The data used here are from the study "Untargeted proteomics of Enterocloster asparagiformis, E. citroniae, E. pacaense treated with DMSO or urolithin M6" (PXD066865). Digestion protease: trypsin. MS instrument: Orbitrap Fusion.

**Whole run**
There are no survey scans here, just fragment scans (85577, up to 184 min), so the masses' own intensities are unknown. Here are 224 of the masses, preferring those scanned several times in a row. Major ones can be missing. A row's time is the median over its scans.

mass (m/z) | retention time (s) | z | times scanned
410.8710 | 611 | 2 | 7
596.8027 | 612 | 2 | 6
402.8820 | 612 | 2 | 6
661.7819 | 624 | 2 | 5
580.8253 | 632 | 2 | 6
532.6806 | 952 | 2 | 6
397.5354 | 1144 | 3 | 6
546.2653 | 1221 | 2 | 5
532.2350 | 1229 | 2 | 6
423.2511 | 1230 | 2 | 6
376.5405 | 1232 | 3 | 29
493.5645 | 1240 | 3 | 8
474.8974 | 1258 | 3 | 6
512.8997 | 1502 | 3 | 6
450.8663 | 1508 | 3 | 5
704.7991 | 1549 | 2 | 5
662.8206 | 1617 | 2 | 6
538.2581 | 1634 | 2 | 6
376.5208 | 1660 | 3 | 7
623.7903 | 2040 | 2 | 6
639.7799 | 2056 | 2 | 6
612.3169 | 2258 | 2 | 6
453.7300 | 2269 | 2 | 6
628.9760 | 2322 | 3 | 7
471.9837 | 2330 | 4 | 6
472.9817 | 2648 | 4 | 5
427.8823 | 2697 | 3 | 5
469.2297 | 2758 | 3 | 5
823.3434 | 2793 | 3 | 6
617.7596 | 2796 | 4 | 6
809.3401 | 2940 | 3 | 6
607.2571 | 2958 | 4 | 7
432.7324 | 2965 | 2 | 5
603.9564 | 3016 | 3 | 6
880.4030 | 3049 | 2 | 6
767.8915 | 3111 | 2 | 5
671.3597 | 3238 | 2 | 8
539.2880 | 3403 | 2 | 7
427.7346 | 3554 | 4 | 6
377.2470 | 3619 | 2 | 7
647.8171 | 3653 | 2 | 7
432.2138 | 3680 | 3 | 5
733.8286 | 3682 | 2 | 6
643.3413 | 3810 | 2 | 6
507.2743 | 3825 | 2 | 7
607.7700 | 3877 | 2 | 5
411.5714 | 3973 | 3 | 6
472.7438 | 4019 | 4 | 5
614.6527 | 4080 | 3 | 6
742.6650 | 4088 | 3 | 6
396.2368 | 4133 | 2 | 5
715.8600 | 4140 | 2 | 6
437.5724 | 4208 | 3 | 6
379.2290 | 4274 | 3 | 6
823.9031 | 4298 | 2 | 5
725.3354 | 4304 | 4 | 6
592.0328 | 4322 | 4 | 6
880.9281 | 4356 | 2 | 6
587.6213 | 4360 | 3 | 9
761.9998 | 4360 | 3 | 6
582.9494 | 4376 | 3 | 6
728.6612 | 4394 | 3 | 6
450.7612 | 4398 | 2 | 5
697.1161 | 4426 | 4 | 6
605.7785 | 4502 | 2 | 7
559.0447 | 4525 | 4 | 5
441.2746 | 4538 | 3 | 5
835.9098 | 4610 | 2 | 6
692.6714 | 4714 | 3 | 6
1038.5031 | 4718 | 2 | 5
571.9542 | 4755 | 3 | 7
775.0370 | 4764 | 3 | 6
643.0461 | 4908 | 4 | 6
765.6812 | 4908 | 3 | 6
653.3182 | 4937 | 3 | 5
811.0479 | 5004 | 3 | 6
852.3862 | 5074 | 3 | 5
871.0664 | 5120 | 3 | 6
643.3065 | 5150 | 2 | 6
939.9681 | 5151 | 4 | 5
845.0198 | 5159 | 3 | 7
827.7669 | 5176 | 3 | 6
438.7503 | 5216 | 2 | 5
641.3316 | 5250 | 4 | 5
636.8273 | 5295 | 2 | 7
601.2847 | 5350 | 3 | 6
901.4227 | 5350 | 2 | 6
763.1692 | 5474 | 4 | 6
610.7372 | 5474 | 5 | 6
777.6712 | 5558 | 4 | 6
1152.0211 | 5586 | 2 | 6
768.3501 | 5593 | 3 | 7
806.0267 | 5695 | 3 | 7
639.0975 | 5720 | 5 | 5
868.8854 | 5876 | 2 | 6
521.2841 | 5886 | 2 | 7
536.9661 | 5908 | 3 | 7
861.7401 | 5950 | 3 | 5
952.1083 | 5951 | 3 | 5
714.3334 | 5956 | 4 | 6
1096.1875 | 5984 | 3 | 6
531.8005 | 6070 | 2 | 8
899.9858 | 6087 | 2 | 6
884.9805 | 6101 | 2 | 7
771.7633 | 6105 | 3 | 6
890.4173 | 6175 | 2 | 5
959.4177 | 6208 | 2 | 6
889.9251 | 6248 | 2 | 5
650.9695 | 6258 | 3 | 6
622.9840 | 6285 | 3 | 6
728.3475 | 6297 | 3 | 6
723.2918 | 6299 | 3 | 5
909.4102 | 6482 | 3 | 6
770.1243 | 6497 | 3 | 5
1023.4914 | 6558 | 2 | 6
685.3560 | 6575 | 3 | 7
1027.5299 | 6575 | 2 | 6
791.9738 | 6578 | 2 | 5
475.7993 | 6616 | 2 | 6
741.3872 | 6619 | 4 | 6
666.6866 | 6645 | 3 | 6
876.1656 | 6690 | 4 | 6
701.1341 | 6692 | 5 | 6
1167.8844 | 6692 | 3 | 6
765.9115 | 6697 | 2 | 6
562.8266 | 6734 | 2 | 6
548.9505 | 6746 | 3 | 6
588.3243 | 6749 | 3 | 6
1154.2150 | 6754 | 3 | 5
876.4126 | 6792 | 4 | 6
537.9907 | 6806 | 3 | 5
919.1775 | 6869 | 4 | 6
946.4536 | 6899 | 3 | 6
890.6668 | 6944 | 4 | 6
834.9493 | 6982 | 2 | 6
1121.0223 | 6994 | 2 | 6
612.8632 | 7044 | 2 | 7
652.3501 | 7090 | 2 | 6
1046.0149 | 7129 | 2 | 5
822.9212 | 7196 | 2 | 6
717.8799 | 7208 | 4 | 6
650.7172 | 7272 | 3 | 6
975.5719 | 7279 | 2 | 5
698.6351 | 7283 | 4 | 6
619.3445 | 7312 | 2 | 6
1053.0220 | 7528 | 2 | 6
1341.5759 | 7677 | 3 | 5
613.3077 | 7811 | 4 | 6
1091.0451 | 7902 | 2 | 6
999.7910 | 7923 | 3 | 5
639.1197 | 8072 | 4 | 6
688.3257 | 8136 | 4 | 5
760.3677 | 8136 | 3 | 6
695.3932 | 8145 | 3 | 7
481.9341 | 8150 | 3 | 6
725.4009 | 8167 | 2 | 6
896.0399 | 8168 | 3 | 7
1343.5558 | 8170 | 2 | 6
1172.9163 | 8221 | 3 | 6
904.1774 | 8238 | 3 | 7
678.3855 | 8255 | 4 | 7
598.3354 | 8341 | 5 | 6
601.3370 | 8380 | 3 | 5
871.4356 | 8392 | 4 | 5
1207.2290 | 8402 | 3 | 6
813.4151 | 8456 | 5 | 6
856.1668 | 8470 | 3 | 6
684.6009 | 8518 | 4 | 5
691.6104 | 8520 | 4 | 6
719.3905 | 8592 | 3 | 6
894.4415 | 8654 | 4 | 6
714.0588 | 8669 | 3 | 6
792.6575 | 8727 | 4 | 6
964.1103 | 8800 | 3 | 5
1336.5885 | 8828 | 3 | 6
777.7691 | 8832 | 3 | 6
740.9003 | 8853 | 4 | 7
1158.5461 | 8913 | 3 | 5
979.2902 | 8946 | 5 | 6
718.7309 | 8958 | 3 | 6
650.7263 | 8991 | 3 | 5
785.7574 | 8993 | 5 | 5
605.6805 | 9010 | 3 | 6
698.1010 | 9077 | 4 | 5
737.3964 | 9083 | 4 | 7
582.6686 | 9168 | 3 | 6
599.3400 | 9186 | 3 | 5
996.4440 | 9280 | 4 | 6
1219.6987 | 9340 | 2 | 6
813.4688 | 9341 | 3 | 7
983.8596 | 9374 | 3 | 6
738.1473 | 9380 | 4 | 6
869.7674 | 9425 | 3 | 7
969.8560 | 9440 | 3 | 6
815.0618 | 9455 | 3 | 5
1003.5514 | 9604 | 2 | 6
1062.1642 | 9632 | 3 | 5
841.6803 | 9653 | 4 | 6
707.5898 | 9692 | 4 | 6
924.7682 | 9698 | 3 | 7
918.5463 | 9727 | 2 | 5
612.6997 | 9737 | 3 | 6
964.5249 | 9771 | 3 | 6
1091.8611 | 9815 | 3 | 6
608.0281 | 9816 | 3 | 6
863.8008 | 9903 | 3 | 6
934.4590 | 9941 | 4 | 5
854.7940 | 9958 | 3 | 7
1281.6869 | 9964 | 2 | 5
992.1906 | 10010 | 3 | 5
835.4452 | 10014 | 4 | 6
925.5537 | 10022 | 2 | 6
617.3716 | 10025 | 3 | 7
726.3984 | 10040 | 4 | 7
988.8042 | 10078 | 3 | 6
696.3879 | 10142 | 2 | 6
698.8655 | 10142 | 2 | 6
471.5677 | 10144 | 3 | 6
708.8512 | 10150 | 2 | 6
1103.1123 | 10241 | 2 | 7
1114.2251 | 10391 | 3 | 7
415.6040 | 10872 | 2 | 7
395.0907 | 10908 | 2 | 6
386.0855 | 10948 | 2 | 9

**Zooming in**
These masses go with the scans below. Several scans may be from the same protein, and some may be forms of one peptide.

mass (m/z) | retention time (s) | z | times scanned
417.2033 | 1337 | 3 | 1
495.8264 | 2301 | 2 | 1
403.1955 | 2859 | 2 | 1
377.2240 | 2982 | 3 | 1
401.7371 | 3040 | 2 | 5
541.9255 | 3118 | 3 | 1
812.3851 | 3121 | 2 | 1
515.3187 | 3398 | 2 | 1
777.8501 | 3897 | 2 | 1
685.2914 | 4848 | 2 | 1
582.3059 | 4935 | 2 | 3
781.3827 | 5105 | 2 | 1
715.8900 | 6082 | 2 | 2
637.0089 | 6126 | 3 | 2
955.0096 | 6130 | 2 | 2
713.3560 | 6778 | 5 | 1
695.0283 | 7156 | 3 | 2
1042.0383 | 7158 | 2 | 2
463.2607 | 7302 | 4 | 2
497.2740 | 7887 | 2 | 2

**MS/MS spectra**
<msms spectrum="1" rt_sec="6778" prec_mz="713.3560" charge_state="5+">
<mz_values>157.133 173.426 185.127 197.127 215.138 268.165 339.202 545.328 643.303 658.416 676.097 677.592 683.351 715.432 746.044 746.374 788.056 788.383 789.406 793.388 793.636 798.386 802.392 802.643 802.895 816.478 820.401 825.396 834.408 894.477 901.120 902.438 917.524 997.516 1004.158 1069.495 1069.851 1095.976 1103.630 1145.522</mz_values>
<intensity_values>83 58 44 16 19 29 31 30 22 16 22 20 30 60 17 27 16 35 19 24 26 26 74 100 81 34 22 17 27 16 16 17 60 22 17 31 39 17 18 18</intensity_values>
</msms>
Suggested sequence: ALTAPVEDEEQHERFDYKETASVTTGLGDLLK 90%
Protein: S1 RNA binding domain protein (CLOSTASPAR_06517, C0DB62, [Clostridium] asparagiforme)
Peak assignments:
a2+	157.133
b2+	185.127
b3-H2O+	268.165
b4-H2O+	339.202
y5+	545.328
y6+	658.416
y7+	715.432
y8+	816.478
y9+	917.524
y26+++	1004.158
y11+	1103.630

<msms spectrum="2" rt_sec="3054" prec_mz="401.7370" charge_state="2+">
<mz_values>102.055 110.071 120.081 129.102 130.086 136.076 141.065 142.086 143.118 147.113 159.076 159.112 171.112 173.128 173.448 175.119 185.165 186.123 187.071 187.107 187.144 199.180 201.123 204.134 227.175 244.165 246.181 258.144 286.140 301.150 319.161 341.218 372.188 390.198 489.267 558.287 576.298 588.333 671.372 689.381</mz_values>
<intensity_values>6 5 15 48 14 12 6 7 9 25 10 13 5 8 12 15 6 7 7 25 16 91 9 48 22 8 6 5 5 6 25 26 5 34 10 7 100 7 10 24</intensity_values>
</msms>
Suggested sequence: ILSVADGK 99%
Protein: S1 RNA binding domain protein (CLOSTASPAR_06517, C0DB62, [Clostridium] asparagiforme)
Peak assignments:
y1-H2O+	129.102
y1-NH3+	130.086
int(VA-CO)	143.118
y1+	147.113
int(AD-CO)	159.076
int(VA)	171.112
int(LS-CO)	173.128
y2-H2O+	186.123
int(AD)	187.071
y2-NH3+	187.107
a2+	199.180
int(LS)	201.123
y2+	204.134
b2+	227.175
int(SVA)	258.144
int(VAD)	286.140
y3-H2O+	301.150
y3+	319.161
y4-H2O+	372.188
y4+	390.198
y5+	489.267
y6-H2O+	558.287
y6+	576.298
y7-H2O+	671.372
y7+	689.381

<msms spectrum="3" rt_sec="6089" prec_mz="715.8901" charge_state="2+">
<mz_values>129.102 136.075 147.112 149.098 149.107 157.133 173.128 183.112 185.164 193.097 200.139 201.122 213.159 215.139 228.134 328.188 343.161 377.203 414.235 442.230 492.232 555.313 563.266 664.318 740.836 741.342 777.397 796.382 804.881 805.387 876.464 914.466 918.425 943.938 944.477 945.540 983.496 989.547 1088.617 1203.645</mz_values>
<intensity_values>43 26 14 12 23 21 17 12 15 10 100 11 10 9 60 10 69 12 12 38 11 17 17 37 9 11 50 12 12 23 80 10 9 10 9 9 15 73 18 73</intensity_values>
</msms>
Suggested sequence: NIDVIVITADTEK 99%
Protein: S1 RNA binding domain protein (CLOSTASPAR_06517, C0DB62, [Clostridium] asparagiforme)
Peak assignments:
y1-H2O+	129.102
y1+	147.112
int(VI-CO)	185.164
a2+	200.139
int(VI)	213.159
int(IT)	215.139
b2+	228.134
int(IDV)	328.188
b3+	343.161
y3+	377.203
a4+	414.235
b4+	442.230
y4+	492.232
b5+	555.313
y5+	563.266
y6+	664.318
y7+	777.397
y8+	876.464
y9+	989.547
y10+	1088.617
y11+	1203.645

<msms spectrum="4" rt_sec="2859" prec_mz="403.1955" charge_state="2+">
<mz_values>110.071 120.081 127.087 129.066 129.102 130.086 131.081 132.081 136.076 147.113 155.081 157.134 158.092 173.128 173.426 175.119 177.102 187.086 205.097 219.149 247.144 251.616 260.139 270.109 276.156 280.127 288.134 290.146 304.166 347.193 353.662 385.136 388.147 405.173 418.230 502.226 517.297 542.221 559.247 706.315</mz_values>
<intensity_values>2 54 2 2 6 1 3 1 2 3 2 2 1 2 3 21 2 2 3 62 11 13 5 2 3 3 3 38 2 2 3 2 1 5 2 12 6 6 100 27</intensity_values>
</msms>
Suggested sequence: VFGPDDR 99%
Protein: Carbon starvation CstA family protein (WMQ36_26055, A0ABV1DDH5, Enterocloster hominis)
Peak assignments:
Imm-F	120.081
int(GP-CO)	127.087
int(GP)	155.081
y1-NH3+	158.092
y1+	175.119
int(FG-CO)	177.102
int(FG)	205.097
a2+	219.149
b2+	247.144
y4++	251.616
int(GPD)	270.109
y5++	280.127
y2+	290.146
b3+	304.166
y6++	353.662
int(GPDD)	385.136
y3-NH3+	388.147
y3+	405.173
y4+	502.226
y5-NH3+	542.221
y5+	559.247
y6+	706.315

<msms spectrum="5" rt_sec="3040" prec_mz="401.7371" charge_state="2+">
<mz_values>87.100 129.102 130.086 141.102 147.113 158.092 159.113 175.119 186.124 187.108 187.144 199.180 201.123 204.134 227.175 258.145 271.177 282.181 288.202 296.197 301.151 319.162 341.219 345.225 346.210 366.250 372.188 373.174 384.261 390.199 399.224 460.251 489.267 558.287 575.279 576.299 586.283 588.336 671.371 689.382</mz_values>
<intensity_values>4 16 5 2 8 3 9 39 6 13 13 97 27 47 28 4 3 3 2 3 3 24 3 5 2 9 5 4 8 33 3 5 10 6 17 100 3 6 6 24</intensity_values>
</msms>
Same precursor as scan 2 and at about the same time. The peaks in common include that scan's b2+, y1+, y2+, y3+, y4+, y5+, y6+ and y7+.
Suggested sequence: ILSVADGK 99%
Protein: S1 RNA binding domain protein (CLOSTASPAR_06517, C0DB62, [Clostridium] asparagiforme)
Peak assignments:
y1-H2O+	129.102
y1-NH3+	130.086
y1+	147.113
y2-H2O+	186.124
y2-NH3+	187.108
a2+	199.180
int(LS)	201.123
y2+	204.134
b2+	227.175
int(SVA)	258.145
b3-H2O+	296.197
y3-H2O+	301.151
y3+	319.162
y4-H2O+	372.188
y4-NH3+	373.174
y4+	390.199
y5+	489.267
y6-H2O+	558.287
y6+	576.299
y7-H2O+	671.371
y7+	689.382

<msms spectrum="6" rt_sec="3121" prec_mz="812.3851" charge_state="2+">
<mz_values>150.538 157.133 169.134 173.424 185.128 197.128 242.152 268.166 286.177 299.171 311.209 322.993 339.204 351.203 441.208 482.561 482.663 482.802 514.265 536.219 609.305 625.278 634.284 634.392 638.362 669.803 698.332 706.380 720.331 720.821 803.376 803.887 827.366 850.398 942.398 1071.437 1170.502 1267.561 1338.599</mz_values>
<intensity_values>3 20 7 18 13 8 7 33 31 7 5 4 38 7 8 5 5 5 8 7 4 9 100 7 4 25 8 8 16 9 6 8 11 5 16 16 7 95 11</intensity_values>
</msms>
Suggested sequence: ALTAPVEDEEQHER 99%
Protein: S1 RNA binding domain protein (CLOSTASPAR_06517, C0DB62, [Clostridium] asparagiforme)
Peak assignments:
a2+	157.133
int(PV-CO)	169.134
b2+	185.128
int(PV)	197.128
b3-H2O+	268.166
b3+	286.177
b4-H2O+	339.204
y8++	536.219
y10-H2O++	625.278
y10++	634.284
y11++	669.803
y5+	698.332
y12++	720.331
precursor-H2O++	803.376
precursor-NH3++	803.887
y6+	827.366
y7+	942.398
y8+	1071.437
y9+	1170.502
y10+	1267.561
y11+	1338.599

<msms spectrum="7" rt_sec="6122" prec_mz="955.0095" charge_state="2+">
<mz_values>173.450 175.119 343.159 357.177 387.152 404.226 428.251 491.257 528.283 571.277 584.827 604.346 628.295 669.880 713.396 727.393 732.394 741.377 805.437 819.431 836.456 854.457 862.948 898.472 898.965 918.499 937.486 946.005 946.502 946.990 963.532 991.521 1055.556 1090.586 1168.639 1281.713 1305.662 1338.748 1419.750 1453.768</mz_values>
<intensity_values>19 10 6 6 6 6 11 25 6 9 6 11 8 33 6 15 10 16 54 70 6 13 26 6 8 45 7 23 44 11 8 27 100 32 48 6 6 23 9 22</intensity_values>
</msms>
Suggested sequence: LADGVDGLLHVSQISTQR 99%
Protein: S1 RNA binding domain protein (CLOSTASPAR_06517, C0DB62, [Clostridium] asparagiforme)
Peak assignments:
y1+	175.119
int(ADGV)	343.159
b4+	357.177
int(DGVD)	387.152
y3+	404.226
int(VSQI)	428.251
y4+	491.257
y9++	528.283
b6+	571.277
y10++	584.827
y5+	604.346
b7+	628.295
y12++	669.880
y13++	727.393
y6+	732.394
b8+	741.377
y15++	805.437
y7+	819.431
b9-H2O+	836.456
b9+	854.457
y16++	862.948
y17++	898.472
y8+	918.499
precursor-H2O++	946.005
precursor-NH3++	946.502
b10+	991.521
y9+	1055.556
b11+	1090.586
y10+	1168.639
y11+	1281.713
b13+	1305.662
y12+	1338.748
y13+	1453.768

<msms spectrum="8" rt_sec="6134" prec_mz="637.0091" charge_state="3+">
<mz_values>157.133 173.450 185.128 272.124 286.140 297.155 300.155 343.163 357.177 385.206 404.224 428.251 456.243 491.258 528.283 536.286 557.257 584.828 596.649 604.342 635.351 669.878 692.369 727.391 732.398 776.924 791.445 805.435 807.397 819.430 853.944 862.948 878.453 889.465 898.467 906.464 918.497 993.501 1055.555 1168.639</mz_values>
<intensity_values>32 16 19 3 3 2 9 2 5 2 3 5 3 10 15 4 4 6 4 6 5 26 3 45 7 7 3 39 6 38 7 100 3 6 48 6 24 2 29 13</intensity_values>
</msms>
The same neutral mass as scan 7, in a different charge state and at about the same time. The peaks in common include scan 7's y9++, y10+, y10++, y12++, y13++, y15++, y16++ and y17++.
Suggested sequence: LADGVDGLLHVSQISTQR 99%
Protein: S1 RNA binding domain protein (CLOSTASPAR_06517, C0DB62, [Clostridium] asparagiforme)
Peak assignments:
a2+	157.133
b2+	185.128
int(DGV)	272.124
int(DGL)	286.140
b3+	300.155
int(ADGV)	343.163
b4+	357.177
int(VDGL)	385.206
y3+	404.224
a5+	428.251
b5+	456.243
y4+	491.258
y9++	528.283
y10++	584.828
y5+	604.342
y12++	669.878
y13++	727.391
y6+	732.398
y14++	776.924
y15++	805.435
y7+	819.430
y16-H2O++	853.944
y16++	862.948
y17-H2O++	889.465
y17++	898.467
y8+	918.497
y9+	1055.555
y10+	1168.639

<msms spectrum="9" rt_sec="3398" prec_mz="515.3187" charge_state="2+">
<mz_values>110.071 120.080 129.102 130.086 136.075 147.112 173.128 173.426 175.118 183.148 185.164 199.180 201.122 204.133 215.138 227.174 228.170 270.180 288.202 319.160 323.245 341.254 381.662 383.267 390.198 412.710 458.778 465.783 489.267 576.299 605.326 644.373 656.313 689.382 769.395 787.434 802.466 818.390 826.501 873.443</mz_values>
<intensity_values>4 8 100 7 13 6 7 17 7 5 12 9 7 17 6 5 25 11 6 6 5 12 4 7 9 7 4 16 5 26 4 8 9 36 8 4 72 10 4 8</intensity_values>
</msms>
Relative to scan 5, the neutral mass is about 227.16 Da heavier. The peaks in common include that scan's y1+, y2+, y3+, y4+, y5+, y6+ and y7+.
Suggested sequence: VKILSVADGK 99%
Protein: S1 RNA binding domain protein (CLOSTASPAR_06517, C0DB62, [Clostridium] asparagiforme)
Peak assignments:
y1-H2O+	129.102
y1-NH3+	130.086
y1+	147.112
int(LS-CO)	173.128
int(IL-CO)	199.180
int(LS)	201.122
y2+	204.133
int(IL)	227.174
b2+	228.170
y3+	319.160
b3-H2O+	323.245
b3+	341.254
y4+	390.198
y9++	465.783
y5+	489.267
y6+	576.299
y7+	689.382
y8+	802.466
b8+	826.501

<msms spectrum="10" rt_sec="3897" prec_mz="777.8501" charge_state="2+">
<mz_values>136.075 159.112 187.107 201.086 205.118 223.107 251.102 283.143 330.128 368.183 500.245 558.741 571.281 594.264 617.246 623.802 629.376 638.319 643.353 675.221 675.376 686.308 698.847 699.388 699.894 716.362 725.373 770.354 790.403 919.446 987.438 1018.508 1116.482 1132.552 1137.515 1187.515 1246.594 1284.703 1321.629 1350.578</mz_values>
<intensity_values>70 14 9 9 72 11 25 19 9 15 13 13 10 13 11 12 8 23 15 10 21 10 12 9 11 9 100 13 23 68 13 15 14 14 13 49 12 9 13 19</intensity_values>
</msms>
Suggested sequence: GKNAEADTAEEAYSV 99%
Protein: Carbon starvation CstA family protein (WMQ36_26055, A0ABV1DDH5, Enterocloster hominis)
Peak assignments:
Imm-Y	136.075
y2-H2O+	187.107
int(AE)	201.086
y2+	205.118
int(YS-CO)	223.107
int(YS)	251.102
b3-NH3+	283.143
int(AEE)	330.128
y3+	368.183
b5+	500.245
b11++	558.741
b6+	571.281
b12++	594.264
b7+	686.308
b10+	987.438
b11+	1116.482
b12+	1187.515
b13+	1350.578

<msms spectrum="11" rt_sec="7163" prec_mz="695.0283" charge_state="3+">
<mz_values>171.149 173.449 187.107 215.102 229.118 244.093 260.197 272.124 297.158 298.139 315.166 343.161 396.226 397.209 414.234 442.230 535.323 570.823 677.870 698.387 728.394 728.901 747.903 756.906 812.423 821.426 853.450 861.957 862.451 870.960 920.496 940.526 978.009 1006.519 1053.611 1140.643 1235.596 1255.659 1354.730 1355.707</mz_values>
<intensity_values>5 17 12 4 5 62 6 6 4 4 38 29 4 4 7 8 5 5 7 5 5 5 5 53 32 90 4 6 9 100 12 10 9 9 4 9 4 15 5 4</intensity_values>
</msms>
Suggested sequence: AGDVVEGTVDSLKNYGAFIK 99%
Protein: S1 RNA binding domain protein (CLOSTASPAR_06517, C0DB62, [Clostridium] asparagiforme)
Peak assignments:
int(DV-CO)	187.107
int(DV)	215.102
int(VE)	229.118
b3+	244.093
y2+	260.197
int(GDV)	272.124
a4+	315.166
b4+	343.161
a5+	414.234
b5+	442.230
y5+	535.323
y10++	570.823
y12++	677.870
y6+	698.387
y13++	728.394
y13++ isotope	728.901
y14-H2O++	747.903
y14++	756.906
y7+	812.423
y15++	821.426
y16-H2O++	861.957
y16-NH3++	862.451
y16++	870.960
y17++	920.496
y8+	940.526
y18++	978.009
y19++	1006.519
y9+	1053.611
y10+	1140.643
y11+	1255.659
y12+	1354.730

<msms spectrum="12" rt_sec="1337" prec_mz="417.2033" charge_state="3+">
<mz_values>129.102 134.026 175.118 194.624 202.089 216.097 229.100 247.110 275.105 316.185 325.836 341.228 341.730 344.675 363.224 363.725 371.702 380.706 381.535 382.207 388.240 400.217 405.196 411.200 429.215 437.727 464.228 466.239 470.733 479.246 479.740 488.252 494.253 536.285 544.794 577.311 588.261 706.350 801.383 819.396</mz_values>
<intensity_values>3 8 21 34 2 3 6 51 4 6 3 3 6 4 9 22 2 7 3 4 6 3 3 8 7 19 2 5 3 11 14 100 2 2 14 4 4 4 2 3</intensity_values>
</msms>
Suggested sequence: C[+58.0055]LTNEKDGRR 90%
Protein: Carbon starvation CstA family protein (WMQ36_26055, A0ABV1DDH5, Enterocloster hominis)
Peak assignments:
a1+	134.026
y1+	175.118
y3++	194.624
int(TN)	216.097
a2+	247.110
b2+	275.105
y5++	316.185
y8+++	325.836
y6-H2O++	371.702
y6++	380.706
y3+	388.240
precursor-H2O+++	411.200
y7-NH3++	429.215
y7++	437.727
y8-H2O++	479.246
y8-NH3++	479.740
y8++	488.252
y9-NH3++	536.285
y9++	544.794

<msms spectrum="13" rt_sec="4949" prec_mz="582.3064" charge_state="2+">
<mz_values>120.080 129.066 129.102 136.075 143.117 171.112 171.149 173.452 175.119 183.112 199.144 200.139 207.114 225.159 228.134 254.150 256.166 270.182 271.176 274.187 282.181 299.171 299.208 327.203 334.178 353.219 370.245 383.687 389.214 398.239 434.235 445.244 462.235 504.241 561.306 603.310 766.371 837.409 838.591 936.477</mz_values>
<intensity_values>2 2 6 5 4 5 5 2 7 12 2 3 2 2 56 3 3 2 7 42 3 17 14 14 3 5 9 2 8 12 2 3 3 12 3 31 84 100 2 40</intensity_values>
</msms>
Suggested sequence: AGVVAYVDDVR 99%
Protein: S1 RNA binding domain protein (CLOSTASPAR_06517, C0DB62, [Clostridium] asparagiforme)
Peak assignments:
b2+	129.066
Imm-Y	136.075
int(VA-CO)	143.117
int(VA)	171.112
int(VV-CO)	171.149
y1+	175.119
int(VV)	199.144
a3+	200.139
b3+	228.134
int(GVV)	256.166
int(VVA)	270.182
y2+	274.187
a4+	299.208
b4+	327.203
int(VAY)	334.178
a5+	370.245
y6++	383.687
y3+	389.214
b5+	398.239
y4+	504.241
b6+	561.306
y5+	603.310
y6+	766.371
y7+	837.409
y8+	936.477

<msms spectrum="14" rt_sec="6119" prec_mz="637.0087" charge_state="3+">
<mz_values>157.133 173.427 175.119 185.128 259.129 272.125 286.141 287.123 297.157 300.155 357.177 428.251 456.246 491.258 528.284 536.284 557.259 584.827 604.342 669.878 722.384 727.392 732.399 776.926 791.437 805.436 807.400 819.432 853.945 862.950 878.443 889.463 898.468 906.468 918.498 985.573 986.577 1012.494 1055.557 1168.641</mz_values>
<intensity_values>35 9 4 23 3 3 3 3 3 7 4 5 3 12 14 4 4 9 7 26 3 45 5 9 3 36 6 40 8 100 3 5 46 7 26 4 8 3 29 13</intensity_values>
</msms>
Same neutral mass as scan 7, at another charge and at about the same time. The peaks in common include that scan's y9++, y10+, y10++, y12++, y13++, y15++, y16++ and y17++.
Suggested sequence: LADGVDGLLHVSQISTQR 99%
Protein: S1 RNA binding domain protein (CLOSTASPAR_06517, C0DB62, [Clostridium] asparagiforme)
Peak assignments:
a2+	157.133
y1+	175.119
b2+	185.128
int(DGV)	272.125
int(DGL)	286.141
b3+	300.155
b4+	357.177
a5+	428.251
b5+	456.246
y4+	491.258
y9++	528.284
y10++	584.827
y5+	604.342
y12++	669.878
y13++	727.392
y6+	732.399
y14++	776.926
y15++	805.436
y7+	819.432
y16-H2O++	853.945
y16++	862.950
y17-H2O++	889.463
y17++	898.468
y8+	918.498
y9+	1055.557
y10+	1168.641

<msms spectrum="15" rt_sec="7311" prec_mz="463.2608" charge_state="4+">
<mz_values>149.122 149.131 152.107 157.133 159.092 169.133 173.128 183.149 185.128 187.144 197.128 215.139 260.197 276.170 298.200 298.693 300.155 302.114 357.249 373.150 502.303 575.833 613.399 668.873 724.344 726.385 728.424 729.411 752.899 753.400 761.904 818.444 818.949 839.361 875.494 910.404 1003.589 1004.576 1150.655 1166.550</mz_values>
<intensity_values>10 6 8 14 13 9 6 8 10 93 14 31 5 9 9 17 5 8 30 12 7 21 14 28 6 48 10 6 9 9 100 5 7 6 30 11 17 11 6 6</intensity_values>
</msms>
Suggested sequence: LTLADWFKFDQKPIK 99%
Protein: Carbon starvation CstA family protein (WMQ36_26055, A0ABV1DDH5, Enterocloster hominis)
Peak assignments:
int(LA-CO)	157.133
Imm-W	159.092
int(LA)	185.128
a2+	187.144
b2-H2O+	197.128
b2+	215.139
y2+	260.197
int(FK)	276.170
y5-NH3++	298.693
int(LAD)	300.155
int(DW)	302.114
y3+	357.249
int(ADW)	373.150
y8++	502.303
y9++	575.833
y5+	613.399
y10++	668.873
y11++	726.385
y6+	728.424
y12-H2O++	752.899
y12-NH3++	753.400
y12++	761.904
y13++	818.444
y13++ isotope	818.949
y7+	875.494
y8+	1003.589
y9+	1150.655

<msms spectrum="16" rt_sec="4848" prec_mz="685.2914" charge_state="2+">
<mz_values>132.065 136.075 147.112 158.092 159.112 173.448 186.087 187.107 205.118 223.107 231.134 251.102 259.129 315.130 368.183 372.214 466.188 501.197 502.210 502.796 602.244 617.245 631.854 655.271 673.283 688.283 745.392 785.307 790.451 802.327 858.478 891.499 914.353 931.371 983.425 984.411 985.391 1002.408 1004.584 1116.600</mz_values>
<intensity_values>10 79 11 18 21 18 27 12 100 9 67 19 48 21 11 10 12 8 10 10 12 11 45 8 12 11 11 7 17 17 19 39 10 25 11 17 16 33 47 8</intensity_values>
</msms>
Relative to scan 10, the neutral mass is about 185.12 Da lighter. Recurring here: that scan's y2+ and y3+. Moved by the same mass: that scan's b5+ to 315.130 (b3+ here), b7+ to 501.197 (b5+ here), b10+ to 802.327 (b8+ here), b11+ to 931.371 (b9+ here), b12+ to 1002.408 (b10+ here).
Suggested sequence: NAEADTAEEAYSV 99%
Protein: Carbon starvation CstA family protein (WMQ36_26055, A0ABV1DDH5, Enterocloster hominis)
Peak assignments:
Imm-Y	136.075
a2+	158.092
b2+	186.087
y2-H2O+	187.107
y2+	205.118
int(YS-CO)	223.107
int(YS)	251.102
b3+	315.130
y3+	368.183
b5+	501.197
b6+	602.244
b7-H2O+	655.271
b7+	673.283
b8-NH3+	785.307
b8+	802.327
b9-NH3+	914.353
b9+	931.371
y9+	984.411
b10-NH3+	985.391
b10+	1002.408

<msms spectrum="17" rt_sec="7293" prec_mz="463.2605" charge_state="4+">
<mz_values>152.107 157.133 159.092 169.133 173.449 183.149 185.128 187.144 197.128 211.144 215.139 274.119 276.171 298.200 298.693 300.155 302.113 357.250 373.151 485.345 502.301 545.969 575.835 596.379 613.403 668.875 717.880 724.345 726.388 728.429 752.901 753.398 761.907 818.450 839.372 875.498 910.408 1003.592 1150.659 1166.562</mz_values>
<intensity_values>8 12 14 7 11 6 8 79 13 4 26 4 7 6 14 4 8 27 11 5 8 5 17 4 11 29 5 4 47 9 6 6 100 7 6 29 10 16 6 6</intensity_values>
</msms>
The same precursor as scan 15 and at about the same time. Recurring here: scan 15's y8+, y8++, y9+, y9++, y10++, y11++, y12++ and y13++.
Suggested sequence: LTLADWFKFDQKPIK 99%
Protein: Carbon starvation CstA family protein (WMQ36_26055, A0ABV1DDH5, Enterocloster hominis)
Peak assignments:
int(LA-CO)	157.133
Imm-W	159.092
int(PI-CO)	183.149
int(LA)	185.128
a2+	187.144
b2-H2O+	197.128
int(PI)	211.144
b2+	215.139
int(DW-CO)	274.119
int(FK)	276.171
y5-NH3++	298.693
int(LAD)	300.155
int(DW)	302.113
y3+	357.250
int(ADW)	373.151
y4+	485.345
y8++	502.301
y13+++	545.969
y9++	575.835
y5-NH3+	596.379
y5+	613.403
y10++	668.875
y11-NH3++	717.880
y11++	726.388
y6+	728.429
y12-H2O++	752.901
y12-NH3++	753.398
y12++	761.907
y13++	818.450
y7+	875.498
y8+	1003.592
y9+	1150.659

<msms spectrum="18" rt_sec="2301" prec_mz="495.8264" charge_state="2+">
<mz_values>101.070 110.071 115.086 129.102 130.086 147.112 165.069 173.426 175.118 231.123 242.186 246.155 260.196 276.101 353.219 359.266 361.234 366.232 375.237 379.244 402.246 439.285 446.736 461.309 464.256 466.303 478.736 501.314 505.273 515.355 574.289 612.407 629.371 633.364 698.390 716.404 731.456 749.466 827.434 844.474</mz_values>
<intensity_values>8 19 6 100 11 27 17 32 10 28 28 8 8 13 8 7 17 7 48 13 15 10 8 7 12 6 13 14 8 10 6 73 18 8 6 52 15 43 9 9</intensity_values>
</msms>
Suggested sequence: IKHPGVVLK 99%
Protein: S1 RNA binding domain protein (CLOSTASPAR_06517, C0DB62, [Clostridium] asparagiforme)
Peak assignments:
Imm-H	110.071
y1-H2O+	129.102
y1-NH3+	130.086
y1+	147.112
b2+	242.186
y2+	260.196
int(PGVV)	353.219
y3+	359.266
b3-H2O+	361.234
b7++	366.232
y7++	375.237
b3+	379.244
y8++	439.285
int(PGVVL)	466.303
y5+	515.355
y6+	612.407
b7+	731.456
y7+	749.466
Likely interfering peptide: M(+15.99)QSQVNLR, 2+, precursor 496.25. Ions: y1+ 175.118, b2+ 276.101, y3+ 402.246, y4+ 501.314, y5+ 629.371, y6+ 716.404

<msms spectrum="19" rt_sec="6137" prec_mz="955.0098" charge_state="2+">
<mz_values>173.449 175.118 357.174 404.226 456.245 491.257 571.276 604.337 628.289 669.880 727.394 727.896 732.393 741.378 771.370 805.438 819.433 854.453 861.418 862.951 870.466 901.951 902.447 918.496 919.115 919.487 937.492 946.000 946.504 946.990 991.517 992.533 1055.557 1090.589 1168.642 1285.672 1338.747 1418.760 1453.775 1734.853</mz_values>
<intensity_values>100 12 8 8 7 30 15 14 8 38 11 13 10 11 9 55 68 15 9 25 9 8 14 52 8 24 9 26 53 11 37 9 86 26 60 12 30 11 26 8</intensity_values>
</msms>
The same neutral mass as scan 8, at another charge and at about the same time. Recurring here: that scan's y7+, y8+, y9+, y10+, y12++, y13++, y15++ and y16++.
Suggested sequence: LADGVDGLLHVSQISTQR 99%
Protein: S1 RNA binding domain protein (CLOSTASPAR_06517, C0DB62, [Clostridium] asparagiforme)
Peak assignments:
y1+	175.118
b4+	357.174
y3+	404.226
b5+	456.245
y4+	491.257
b6+	571.276
y5+	604.337
b7+	628.289
y12++	669.880
y13++	727.394
y13++ isotope	727.896
y6+	732.393
b8+	741.378
y15++	805.438
y7+	819.433
b9+	854.453
y16++	862.951
y8+	918.496
precursor-H2O++	946.000
precursor-NH3++	946.504
b10+	991.517
y9+	1055.557
b11+	1090.589
y10+	1168.642
y12+	1338.747
b14+	1418.760
y13+	1453.775

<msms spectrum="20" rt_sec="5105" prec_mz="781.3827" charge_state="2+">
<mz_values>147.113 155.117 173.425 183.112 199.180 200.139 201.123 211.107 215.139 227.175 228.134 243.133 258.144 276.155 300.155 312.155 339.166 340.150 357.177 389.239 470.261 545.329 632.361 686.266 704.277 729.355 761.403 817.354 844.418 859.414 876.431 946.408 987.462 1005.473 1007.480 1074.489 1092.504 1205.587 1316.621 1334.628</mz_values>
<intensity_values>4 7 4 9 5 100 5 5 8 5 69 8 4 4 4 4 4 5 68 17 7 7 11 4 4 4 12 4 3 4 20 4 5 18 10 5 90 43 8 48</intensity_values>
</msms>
Suggested sequence: NIEISEDESGVLEK 99%
Protein: S1 RNA binding domain protein (CLOSTASPAR_06517, C0DB62, [Clostridium] asparagiforme)
Peak assignments:
y1+	147.113
int(IS-H2O)	183.112
a2+	200.139
int(IS)	201.123
b2-NH3+	211.107
int(IE-CO)	215.139
b2+	228.134
int(IE)	243.133
y2-H2O+	258.144
y2+	276.155
b3-H2O+	339.166
b3-NH3+	340.150
b3+	357.177
y3+	389.239
b4+	470.261
y5+	545.329
y6+	632.361
y7+	761.403
y8+	876.431
y9-H2O+	987.462
y9+	1005.473
y10-H2O+	1074.489
y10+	1092.504
y11+	1205.587
y12-H2O+	1316.621
y12+	1334.628

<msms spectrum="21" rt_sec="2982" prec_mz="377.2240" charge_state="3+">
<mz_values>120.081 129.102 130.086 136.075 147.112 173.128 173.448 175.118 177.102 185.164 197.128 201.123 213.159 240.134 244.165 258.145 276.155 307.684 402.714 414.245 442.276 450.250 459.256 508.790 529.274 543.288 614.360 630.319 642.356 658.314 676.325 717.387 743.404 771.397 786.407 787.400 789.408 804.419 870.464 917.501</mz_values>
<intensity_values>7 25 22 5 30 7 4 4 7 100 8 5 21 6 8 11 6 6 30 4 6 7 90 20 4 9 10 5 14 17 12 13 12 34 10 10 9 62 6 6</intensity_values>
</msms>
Suggested sequence: LVLSGREVEK 99%
Protein: S1 RNA binding domain protein (CLOSTASPAR_06517, C0DB62, [Clostridium] asparagiforme)
Peak assignments:
y1-H2O+	129.102
y1-NH3+	130.086
y1+	147.112
int(LS-CO)	173.128
a2+	185.164
int(LS)	201.123
b2+	213.159
y2-H2O+	258.145
y2+	276.155
y7++	402.714
int(LSGR)	414.245
y8-H2O++	450.250
y8++	459.256
y9++	508.790
y5-H2O+	642.356
y6+	717.387
y7-H2O+	786.407
y7-NH3+	787.400
y7+	804.419
y8+	917.501

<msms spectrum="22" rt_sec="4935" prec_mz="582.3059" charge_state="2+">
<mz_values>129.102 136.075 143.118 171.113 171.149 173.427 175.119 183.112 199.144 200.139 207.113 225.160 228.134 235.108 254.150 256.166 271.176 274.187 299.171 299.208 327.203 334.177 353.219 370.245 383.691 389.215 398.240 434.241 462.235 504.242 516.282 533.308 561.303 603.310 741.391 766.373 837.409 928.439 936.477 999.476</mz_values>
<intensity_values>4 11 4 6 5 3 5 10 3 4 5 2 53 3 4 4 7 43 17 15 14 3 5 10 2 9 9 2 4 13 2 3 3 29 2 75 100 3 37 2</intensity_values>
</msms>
The same precursor as scan 13 and at about the same time. Recurring here: that scan's y2+, y3+, y4+, y5+, y6+, y6++, y7+ and y8+.
Suggested sequence: AGVVAYVDDVR 99%
Protein: S1 RNA binding domain protein (CLOSTASPAR_06517, C0DB62, [Clostridium] asparagiforme)
Peak assignments:
Imm-Y	136.075
int(VA-CO)	143.118
int(VA)	171.113
int(VV-CO)	171.149
y1+	175.119
int(VV)	199.144
a3+	200.139
int(AY-CO)	207.113
b3+	228.134
int(AY)	235.108
int(GVV)	256.166
y2+	274.187
a4+	299.208
b4+	327.203
int(VAY)	334.177
a5+	370.245
y6++	383.691
y3+	389.215
b5+	398.240
y4+	504.242
a6+	533.308
b6+	561.303
y5+	603.310
y6+	766.373
y7+	837.409
y8+	936.477

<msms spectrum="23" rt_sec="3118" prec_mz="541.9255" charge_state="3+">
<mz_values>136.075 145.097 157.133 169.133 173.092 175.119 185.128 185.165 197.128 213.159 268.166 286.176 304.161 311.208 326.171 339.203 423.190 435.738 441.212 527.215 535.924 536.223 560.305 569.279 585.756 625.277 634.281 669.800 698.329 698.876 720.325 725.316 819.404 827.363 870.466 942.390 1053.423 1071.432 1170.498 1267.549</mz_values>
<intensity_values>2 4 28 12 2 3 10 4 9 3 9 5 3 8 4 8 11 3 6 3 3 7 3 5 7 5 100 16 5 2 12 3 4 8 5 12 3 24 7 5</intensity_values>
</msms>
Same neutral mass as scan 6, in a different charge state and at about the same time. Shared peaks include that scan's y7+, y8+, y8++, y9+, y10+, y10++, y11++ and y12++.
Suggested sequence: ALTAPVEDEEQHER 99%
Protein: S1 RNA binding domain protein (CLOSTASPAR_06517, C0DB62, [Clostridium] asparagiforme)
Peak assignments:
int(TA-CO)	145.097
a2+	157.133
int(PV-CO)	169.133
int(TA)	173.092
y1+	175.119
b2+	185.128
int(PV)	197.128
b3-H2O+	268.166
b3+	286.176
y2+	304.161
int(PVE)	326.171
b4-H2O+	339.203
y8-H2O++	527.215
precursor-H2O+++	535.924
y8++	536.223
y4+	569.279
y9++	585.756
y10-H2O++	625.277
y10++	634.281
y11++	669.800
y5+	698.329
y12++	720.325
y6+	827.363
y7+	942.390
y8-H2O+	1053.423
y8+	1071.432
y9+	1170.498
y10+	1267.549

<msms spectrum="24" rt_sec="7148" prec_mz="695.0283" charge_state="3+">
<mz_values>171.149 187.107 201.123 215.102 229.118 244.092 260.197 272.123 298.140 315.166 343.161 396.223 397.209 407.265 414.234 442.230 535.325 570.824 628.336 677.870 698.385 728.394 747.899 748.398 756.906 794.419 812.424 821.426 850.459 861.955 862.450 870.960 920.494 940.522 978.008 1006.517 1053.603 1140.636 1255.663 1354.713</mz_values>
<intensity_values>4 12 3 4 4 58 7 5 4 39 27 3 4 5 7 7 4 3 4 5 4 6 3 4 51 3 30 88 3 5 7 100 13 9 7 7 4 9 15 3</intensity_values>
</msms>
The same precursor as scan 11 and at about the same time. Shared peaks include that scan's y12++, y13++, y14++, y15++, y16++, y17++, y18++ and y19++.
Suggested sequence: AGDVVEGTVDSLKNYGAFIK 99%
Protein: S1 RNA binding domain protein (CLOSTASPAR_06517, C0DB62, [Clostridium] asparagiforme)
Peak assignments:
int(DV-CO)	187.107
int(TV)	201.123
int(DV)	215.102
int(VE)	229.118
b3+	244.092
y2+	260.197
int(GDV)	272.123
a4+	315.166
b4+	343.161
y3+	407.265
a5+	414.234
b5+	442.230
y5+	535.325
y10++	570.824
y11++	628.336
y12++	677.870
y6+	698.385
y13++	728.394
y14-H2O++	747.899
y14-NH3++	748.398
y14++	756.906
y7+	812.424
y15++	821.426
y16-H2O++	861.955
y16-NH3++	862.450
y16++	870.960
y17++	920.494
y8+	940.522
y18++	978.008
y19++	1006.517
y9+	1053.603
y10+	1140.636
y11+	1255.663

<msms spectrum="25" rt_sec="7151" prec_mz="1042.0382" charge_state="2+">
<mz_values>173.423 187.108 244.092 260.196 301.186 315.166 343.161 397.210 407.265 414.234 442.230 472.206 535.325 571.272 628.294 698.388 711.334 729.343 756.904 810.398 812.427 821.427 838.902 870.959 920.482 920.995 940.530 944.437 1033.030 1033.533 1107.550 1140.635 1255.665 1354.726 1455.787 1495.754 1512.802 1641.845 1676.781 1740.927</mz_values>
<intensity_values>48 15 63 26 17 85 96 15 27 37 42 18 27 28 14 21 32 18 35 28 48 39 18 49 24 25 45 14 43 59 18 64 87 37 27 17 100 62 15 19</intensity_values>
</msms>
The same neutral mass as scan 11, at another charge and at about the same time. The peaks in common include that scan's y8+, y10+, y11+, y12+, y14++, y15++, y16++ and y17++.
Suggested sequence: AGDVVEGTVDSLKNYGAFIK 99%
Protein: S1 RNA binding domain protein (CLOSTASPAR_06517, C0DB62, [Clostridium] asparagiforme)
Peak assignments:
b3+	244.092
y2+	260.196
a4+	315.166
b4+	343.161
y3+	407.265
a5+	414.234
b5+	442.230
y5+	535.325
b6+	571.272
b7+	628.294
y6+	698.388
b8-H2O+	711.334
b8+	729.343
y14++	756.904
b9-H2O+	810.398
y7+	812.427
y15++	821.427
b17++	838.902
y16++	870.959
y17++	920.482
y8+	940.530
precursor-H2O++	1033.030
precursor-NH3++	1033.533
y10+	1140.635
y11+	1255.665
y12+	1354.726
y13+	1455.787
y14-NH3+	1495.754
y14+	1512.802
y15+	1641.845
y16+	1740.927

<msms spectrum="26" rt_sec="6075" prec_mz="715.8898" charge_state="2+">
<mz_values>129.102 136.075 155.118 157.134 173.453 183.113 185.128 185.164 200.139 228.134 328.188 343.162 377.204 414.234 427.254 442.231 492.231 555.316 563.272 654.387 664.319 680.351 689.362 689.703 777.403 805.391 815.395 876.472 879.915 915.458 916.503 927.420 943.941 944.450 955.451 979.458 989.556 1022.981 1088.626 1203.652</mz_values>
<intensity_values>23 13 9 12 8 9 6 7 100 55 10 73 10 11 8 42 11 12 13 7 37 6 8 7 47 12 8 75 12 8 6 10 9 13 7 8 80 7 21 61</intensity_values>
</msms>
Same precursor as scan 3 and at about the same time. The peaks in common include that scan's y4+, y5+, y6+, y7+, y8+, y9+, y10+ and y11+.
Suggested sequence: NIDVIVITADTEK 99%
Protein: S1 RNA binding domain protein (CLOSTASPAR_06517, C0DB62, [Clostridium] asparagiforme)
Peak assignments:
y1-H2O+	129.102
a2+	200.139
b2+	228.134
int(IDV)	328.188
b3+	343.162
y3+	377.204
a4+	414.234
int(DVIV)	427.254
b4+	442.231
y4+	492.231
b5+	555.316
y5+	563.272
b6+	654.387
y6+	664.319
y7+	777.403
y8+	876.472
y9+	989.556
y10+	1088.626
y11+	1203.652

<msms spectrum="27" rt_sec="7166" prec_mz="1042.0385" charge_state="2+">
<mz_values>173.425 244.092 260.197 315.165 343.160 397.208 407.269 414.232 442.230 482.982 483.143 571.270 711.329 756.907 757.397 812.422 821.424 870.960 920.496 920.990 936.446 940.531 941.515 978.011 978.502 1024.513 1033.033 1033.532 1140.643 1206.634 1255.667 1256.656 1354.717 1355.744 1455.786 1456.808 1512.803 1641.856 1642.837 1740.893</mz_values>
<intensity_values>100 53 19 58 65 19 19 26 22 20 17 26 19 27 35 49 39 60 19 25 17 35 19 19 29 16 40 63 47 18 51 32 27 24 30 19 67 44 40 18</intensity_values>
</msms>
Same precursor as scan 25 and at about the same time. Recurring here: scan 25's y13+, y14+, y14++, y15+, y15++, y16+, y16++ and y17++.
Suggested sequence: AGDVVEGTVDSLKNYGAFIK 99%
Protein: S1 RNA binding domain protein (CLOSTASPAR_06517, C0DB62, [Clostridium] asparagiforme)
Peak assignments:
b3+	244.092
y2+	260.197
a4+	315.165
b4+	343.160
y3+	407.269
a5+	414.232
b5+	442.230
b6+	571.270
b8-H2O+	711.329
y14++	756.907
y7+	812.422
y15++	821.424
y16++	870.960
y17++	920.496
y17++ isotope	920.990
y8+	940.531
y18++	978.011
precursor-H2O++	1033.033
precursor-NH3++	1033.532
y10+	1140.643
y11+	1255.667
y12+	1354.717
y13+	1455.786
y14+	1512.803
y15+	1641.856
y16+	1740.893

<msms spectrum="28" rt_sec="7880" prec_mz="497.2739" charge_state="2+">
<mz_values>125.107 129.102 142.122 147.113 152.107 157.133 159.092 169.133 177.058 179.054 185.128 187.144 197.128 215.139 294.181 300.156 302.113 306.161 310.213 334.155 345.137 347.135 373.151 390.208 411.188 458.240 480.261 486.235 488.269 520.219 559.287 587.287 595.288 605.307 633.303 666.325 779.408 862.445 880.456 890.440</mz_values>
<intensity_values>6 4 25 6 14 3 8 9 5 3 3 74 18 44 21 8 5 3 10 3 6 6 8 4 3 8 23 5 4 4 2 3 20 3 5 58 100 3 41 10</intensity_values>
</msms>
Relative to scan 17, the neutral mass is about 856.48 Da lighter. The peaks in common include that scan's b2+. Moved by the same mass, divided by the ion's charge: that scan's y8+ to 147.113 (y1+ here), y9+ to 294.181 (y2+ here), y13++ to 390.208 (y6++ here).
Suggested sequence: LTLADWFK 98%
Protein: Carbon starvation CstA family protein (WMQ36_26055, A0ABV1DDH5, Enterocloster hominis)
Peak assignments:
y1-H2O+	129.102
y1+	147.113
int(LA-CO)	157.133
Imm-W	159.092
int(LA)	185.128
a2+	187.144
b2-H2O+	197.128
b2+	215.139
y2+	294.181
int(LAD)	300.156
int(DW)	302.113
int(WF-CO)	306.161
b3-H2O+	310.213
int(WF)	334.155
int(ADW)	373.151
y6++	390.208
y3+	480.261
int(LADW)	486.235
precursor-H2O++	488.269
int(ADWF)	520.219
y4+	595.288
y5+	666.325
y6+	779.408
y7-H2O+	862.445
y7+	880.456

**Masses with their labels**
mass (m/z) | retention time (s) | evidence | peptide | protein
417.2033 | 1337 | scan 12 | C[+58.0055]LTNEKDGRR | Carbon starvation CstA family protein (A0ABV1DDH5)
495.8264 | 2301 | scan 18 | IKHPGVVLK | S1 RNA binding domain protein (C0DB62)
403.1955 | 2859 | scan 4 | VFGPDDR | Carbon starvation CstA family protein (A0ABV1DDH5)
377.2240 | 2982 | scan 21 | LVLSGREVEK | S1 RNA binding domain protein (C0DB62)
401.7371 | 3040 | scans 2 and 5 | ILSVADGK | S1 RNA binding domain protein (C0DB62)
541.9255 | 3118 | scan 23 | ALTAPVEDEEQHER | S1 RNA binding domain protein (C0DB62)
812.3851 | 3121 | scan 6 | ALTAPVEDEEQHER | S1 RNA binding domain protein (C0DB62)
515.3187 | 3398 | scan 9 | VKILSVADGK | S1 RNA binding domain protein (C0DB62)
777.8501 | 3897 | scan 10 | GKNAEADTAEEAYSV | Carbon starvation CstA family protein (A0ABV1DDH5)
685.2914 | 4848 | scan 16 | NAEADTAEEAYSV | Carbon starvation CstA family protein (A0ABV1DDH5)
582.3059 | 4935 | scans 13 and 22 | AGVVAYVDDVR | S1 RNA binding domain protein (C0DB62)
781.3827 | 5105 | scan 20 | NIEISEDESGVLEK | S1 RNA binding domain protein (C0DB62)
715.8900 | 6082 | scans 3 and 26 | NIDVIVITADTEK | S1 RNA binding domain protein (C0DB62)
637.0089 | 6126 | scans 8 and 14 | LADGVDGLLHVSQISTQR | S1 RNA binding domain protein (C0DB62)
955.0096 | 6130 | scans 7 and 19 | LADGVDGLLHVSQISTQR | S1 RNA binding domain protein (C0DB62)
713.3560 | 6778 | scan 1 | ALTAPVEDEEQHERFDYKETASVTTGLGDLLK | S1 RNA binding domain protein (C0DB62)
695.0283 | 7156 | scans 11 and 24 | AGDVVEGTVDSLKNYGAFIK | S1 RNA binding domain protein (C0DB62)
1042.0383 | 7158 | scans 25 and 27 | AGDVVEGTVDSLKNYGAFIK | S1 RNA binding domain protein (C0DB62)
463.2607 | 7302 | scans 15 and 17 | LTLADWFKFDQKPIK | Carbon starvation CstA family protein (A0ABV1DDH5)
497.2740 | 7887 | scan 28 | LTLADWFK | Carbon starvation CstA family protein (A0ABV1DDH5)

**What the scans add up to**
- Scans 1, 2, 3, 5, 6, 7, 8, 9, 11, 13, 14, 18, 19, 20, 21, 22, 23, 24, 25, 26 and 27: 11 peptides of S1 RNA binding domain protein (CLOSTASPAR_06517, C0DB62, [Clostridium] asparagiforme). These scans cover residues 45-58, 82-92, 115-127, 130-139, 155-201, 208-217 and 224-255 of its 259 residues.
- Scans 4, 10, 12, 15, 16, 17 and 28: 6 peptides of Carbon starvation CstA family protein (WMQ36_26055, A0ABV1DDH5, Enterocloster hominis). These scans cover residues 25-31, 253-262, 341-355 and 465-479 of its 479 residues.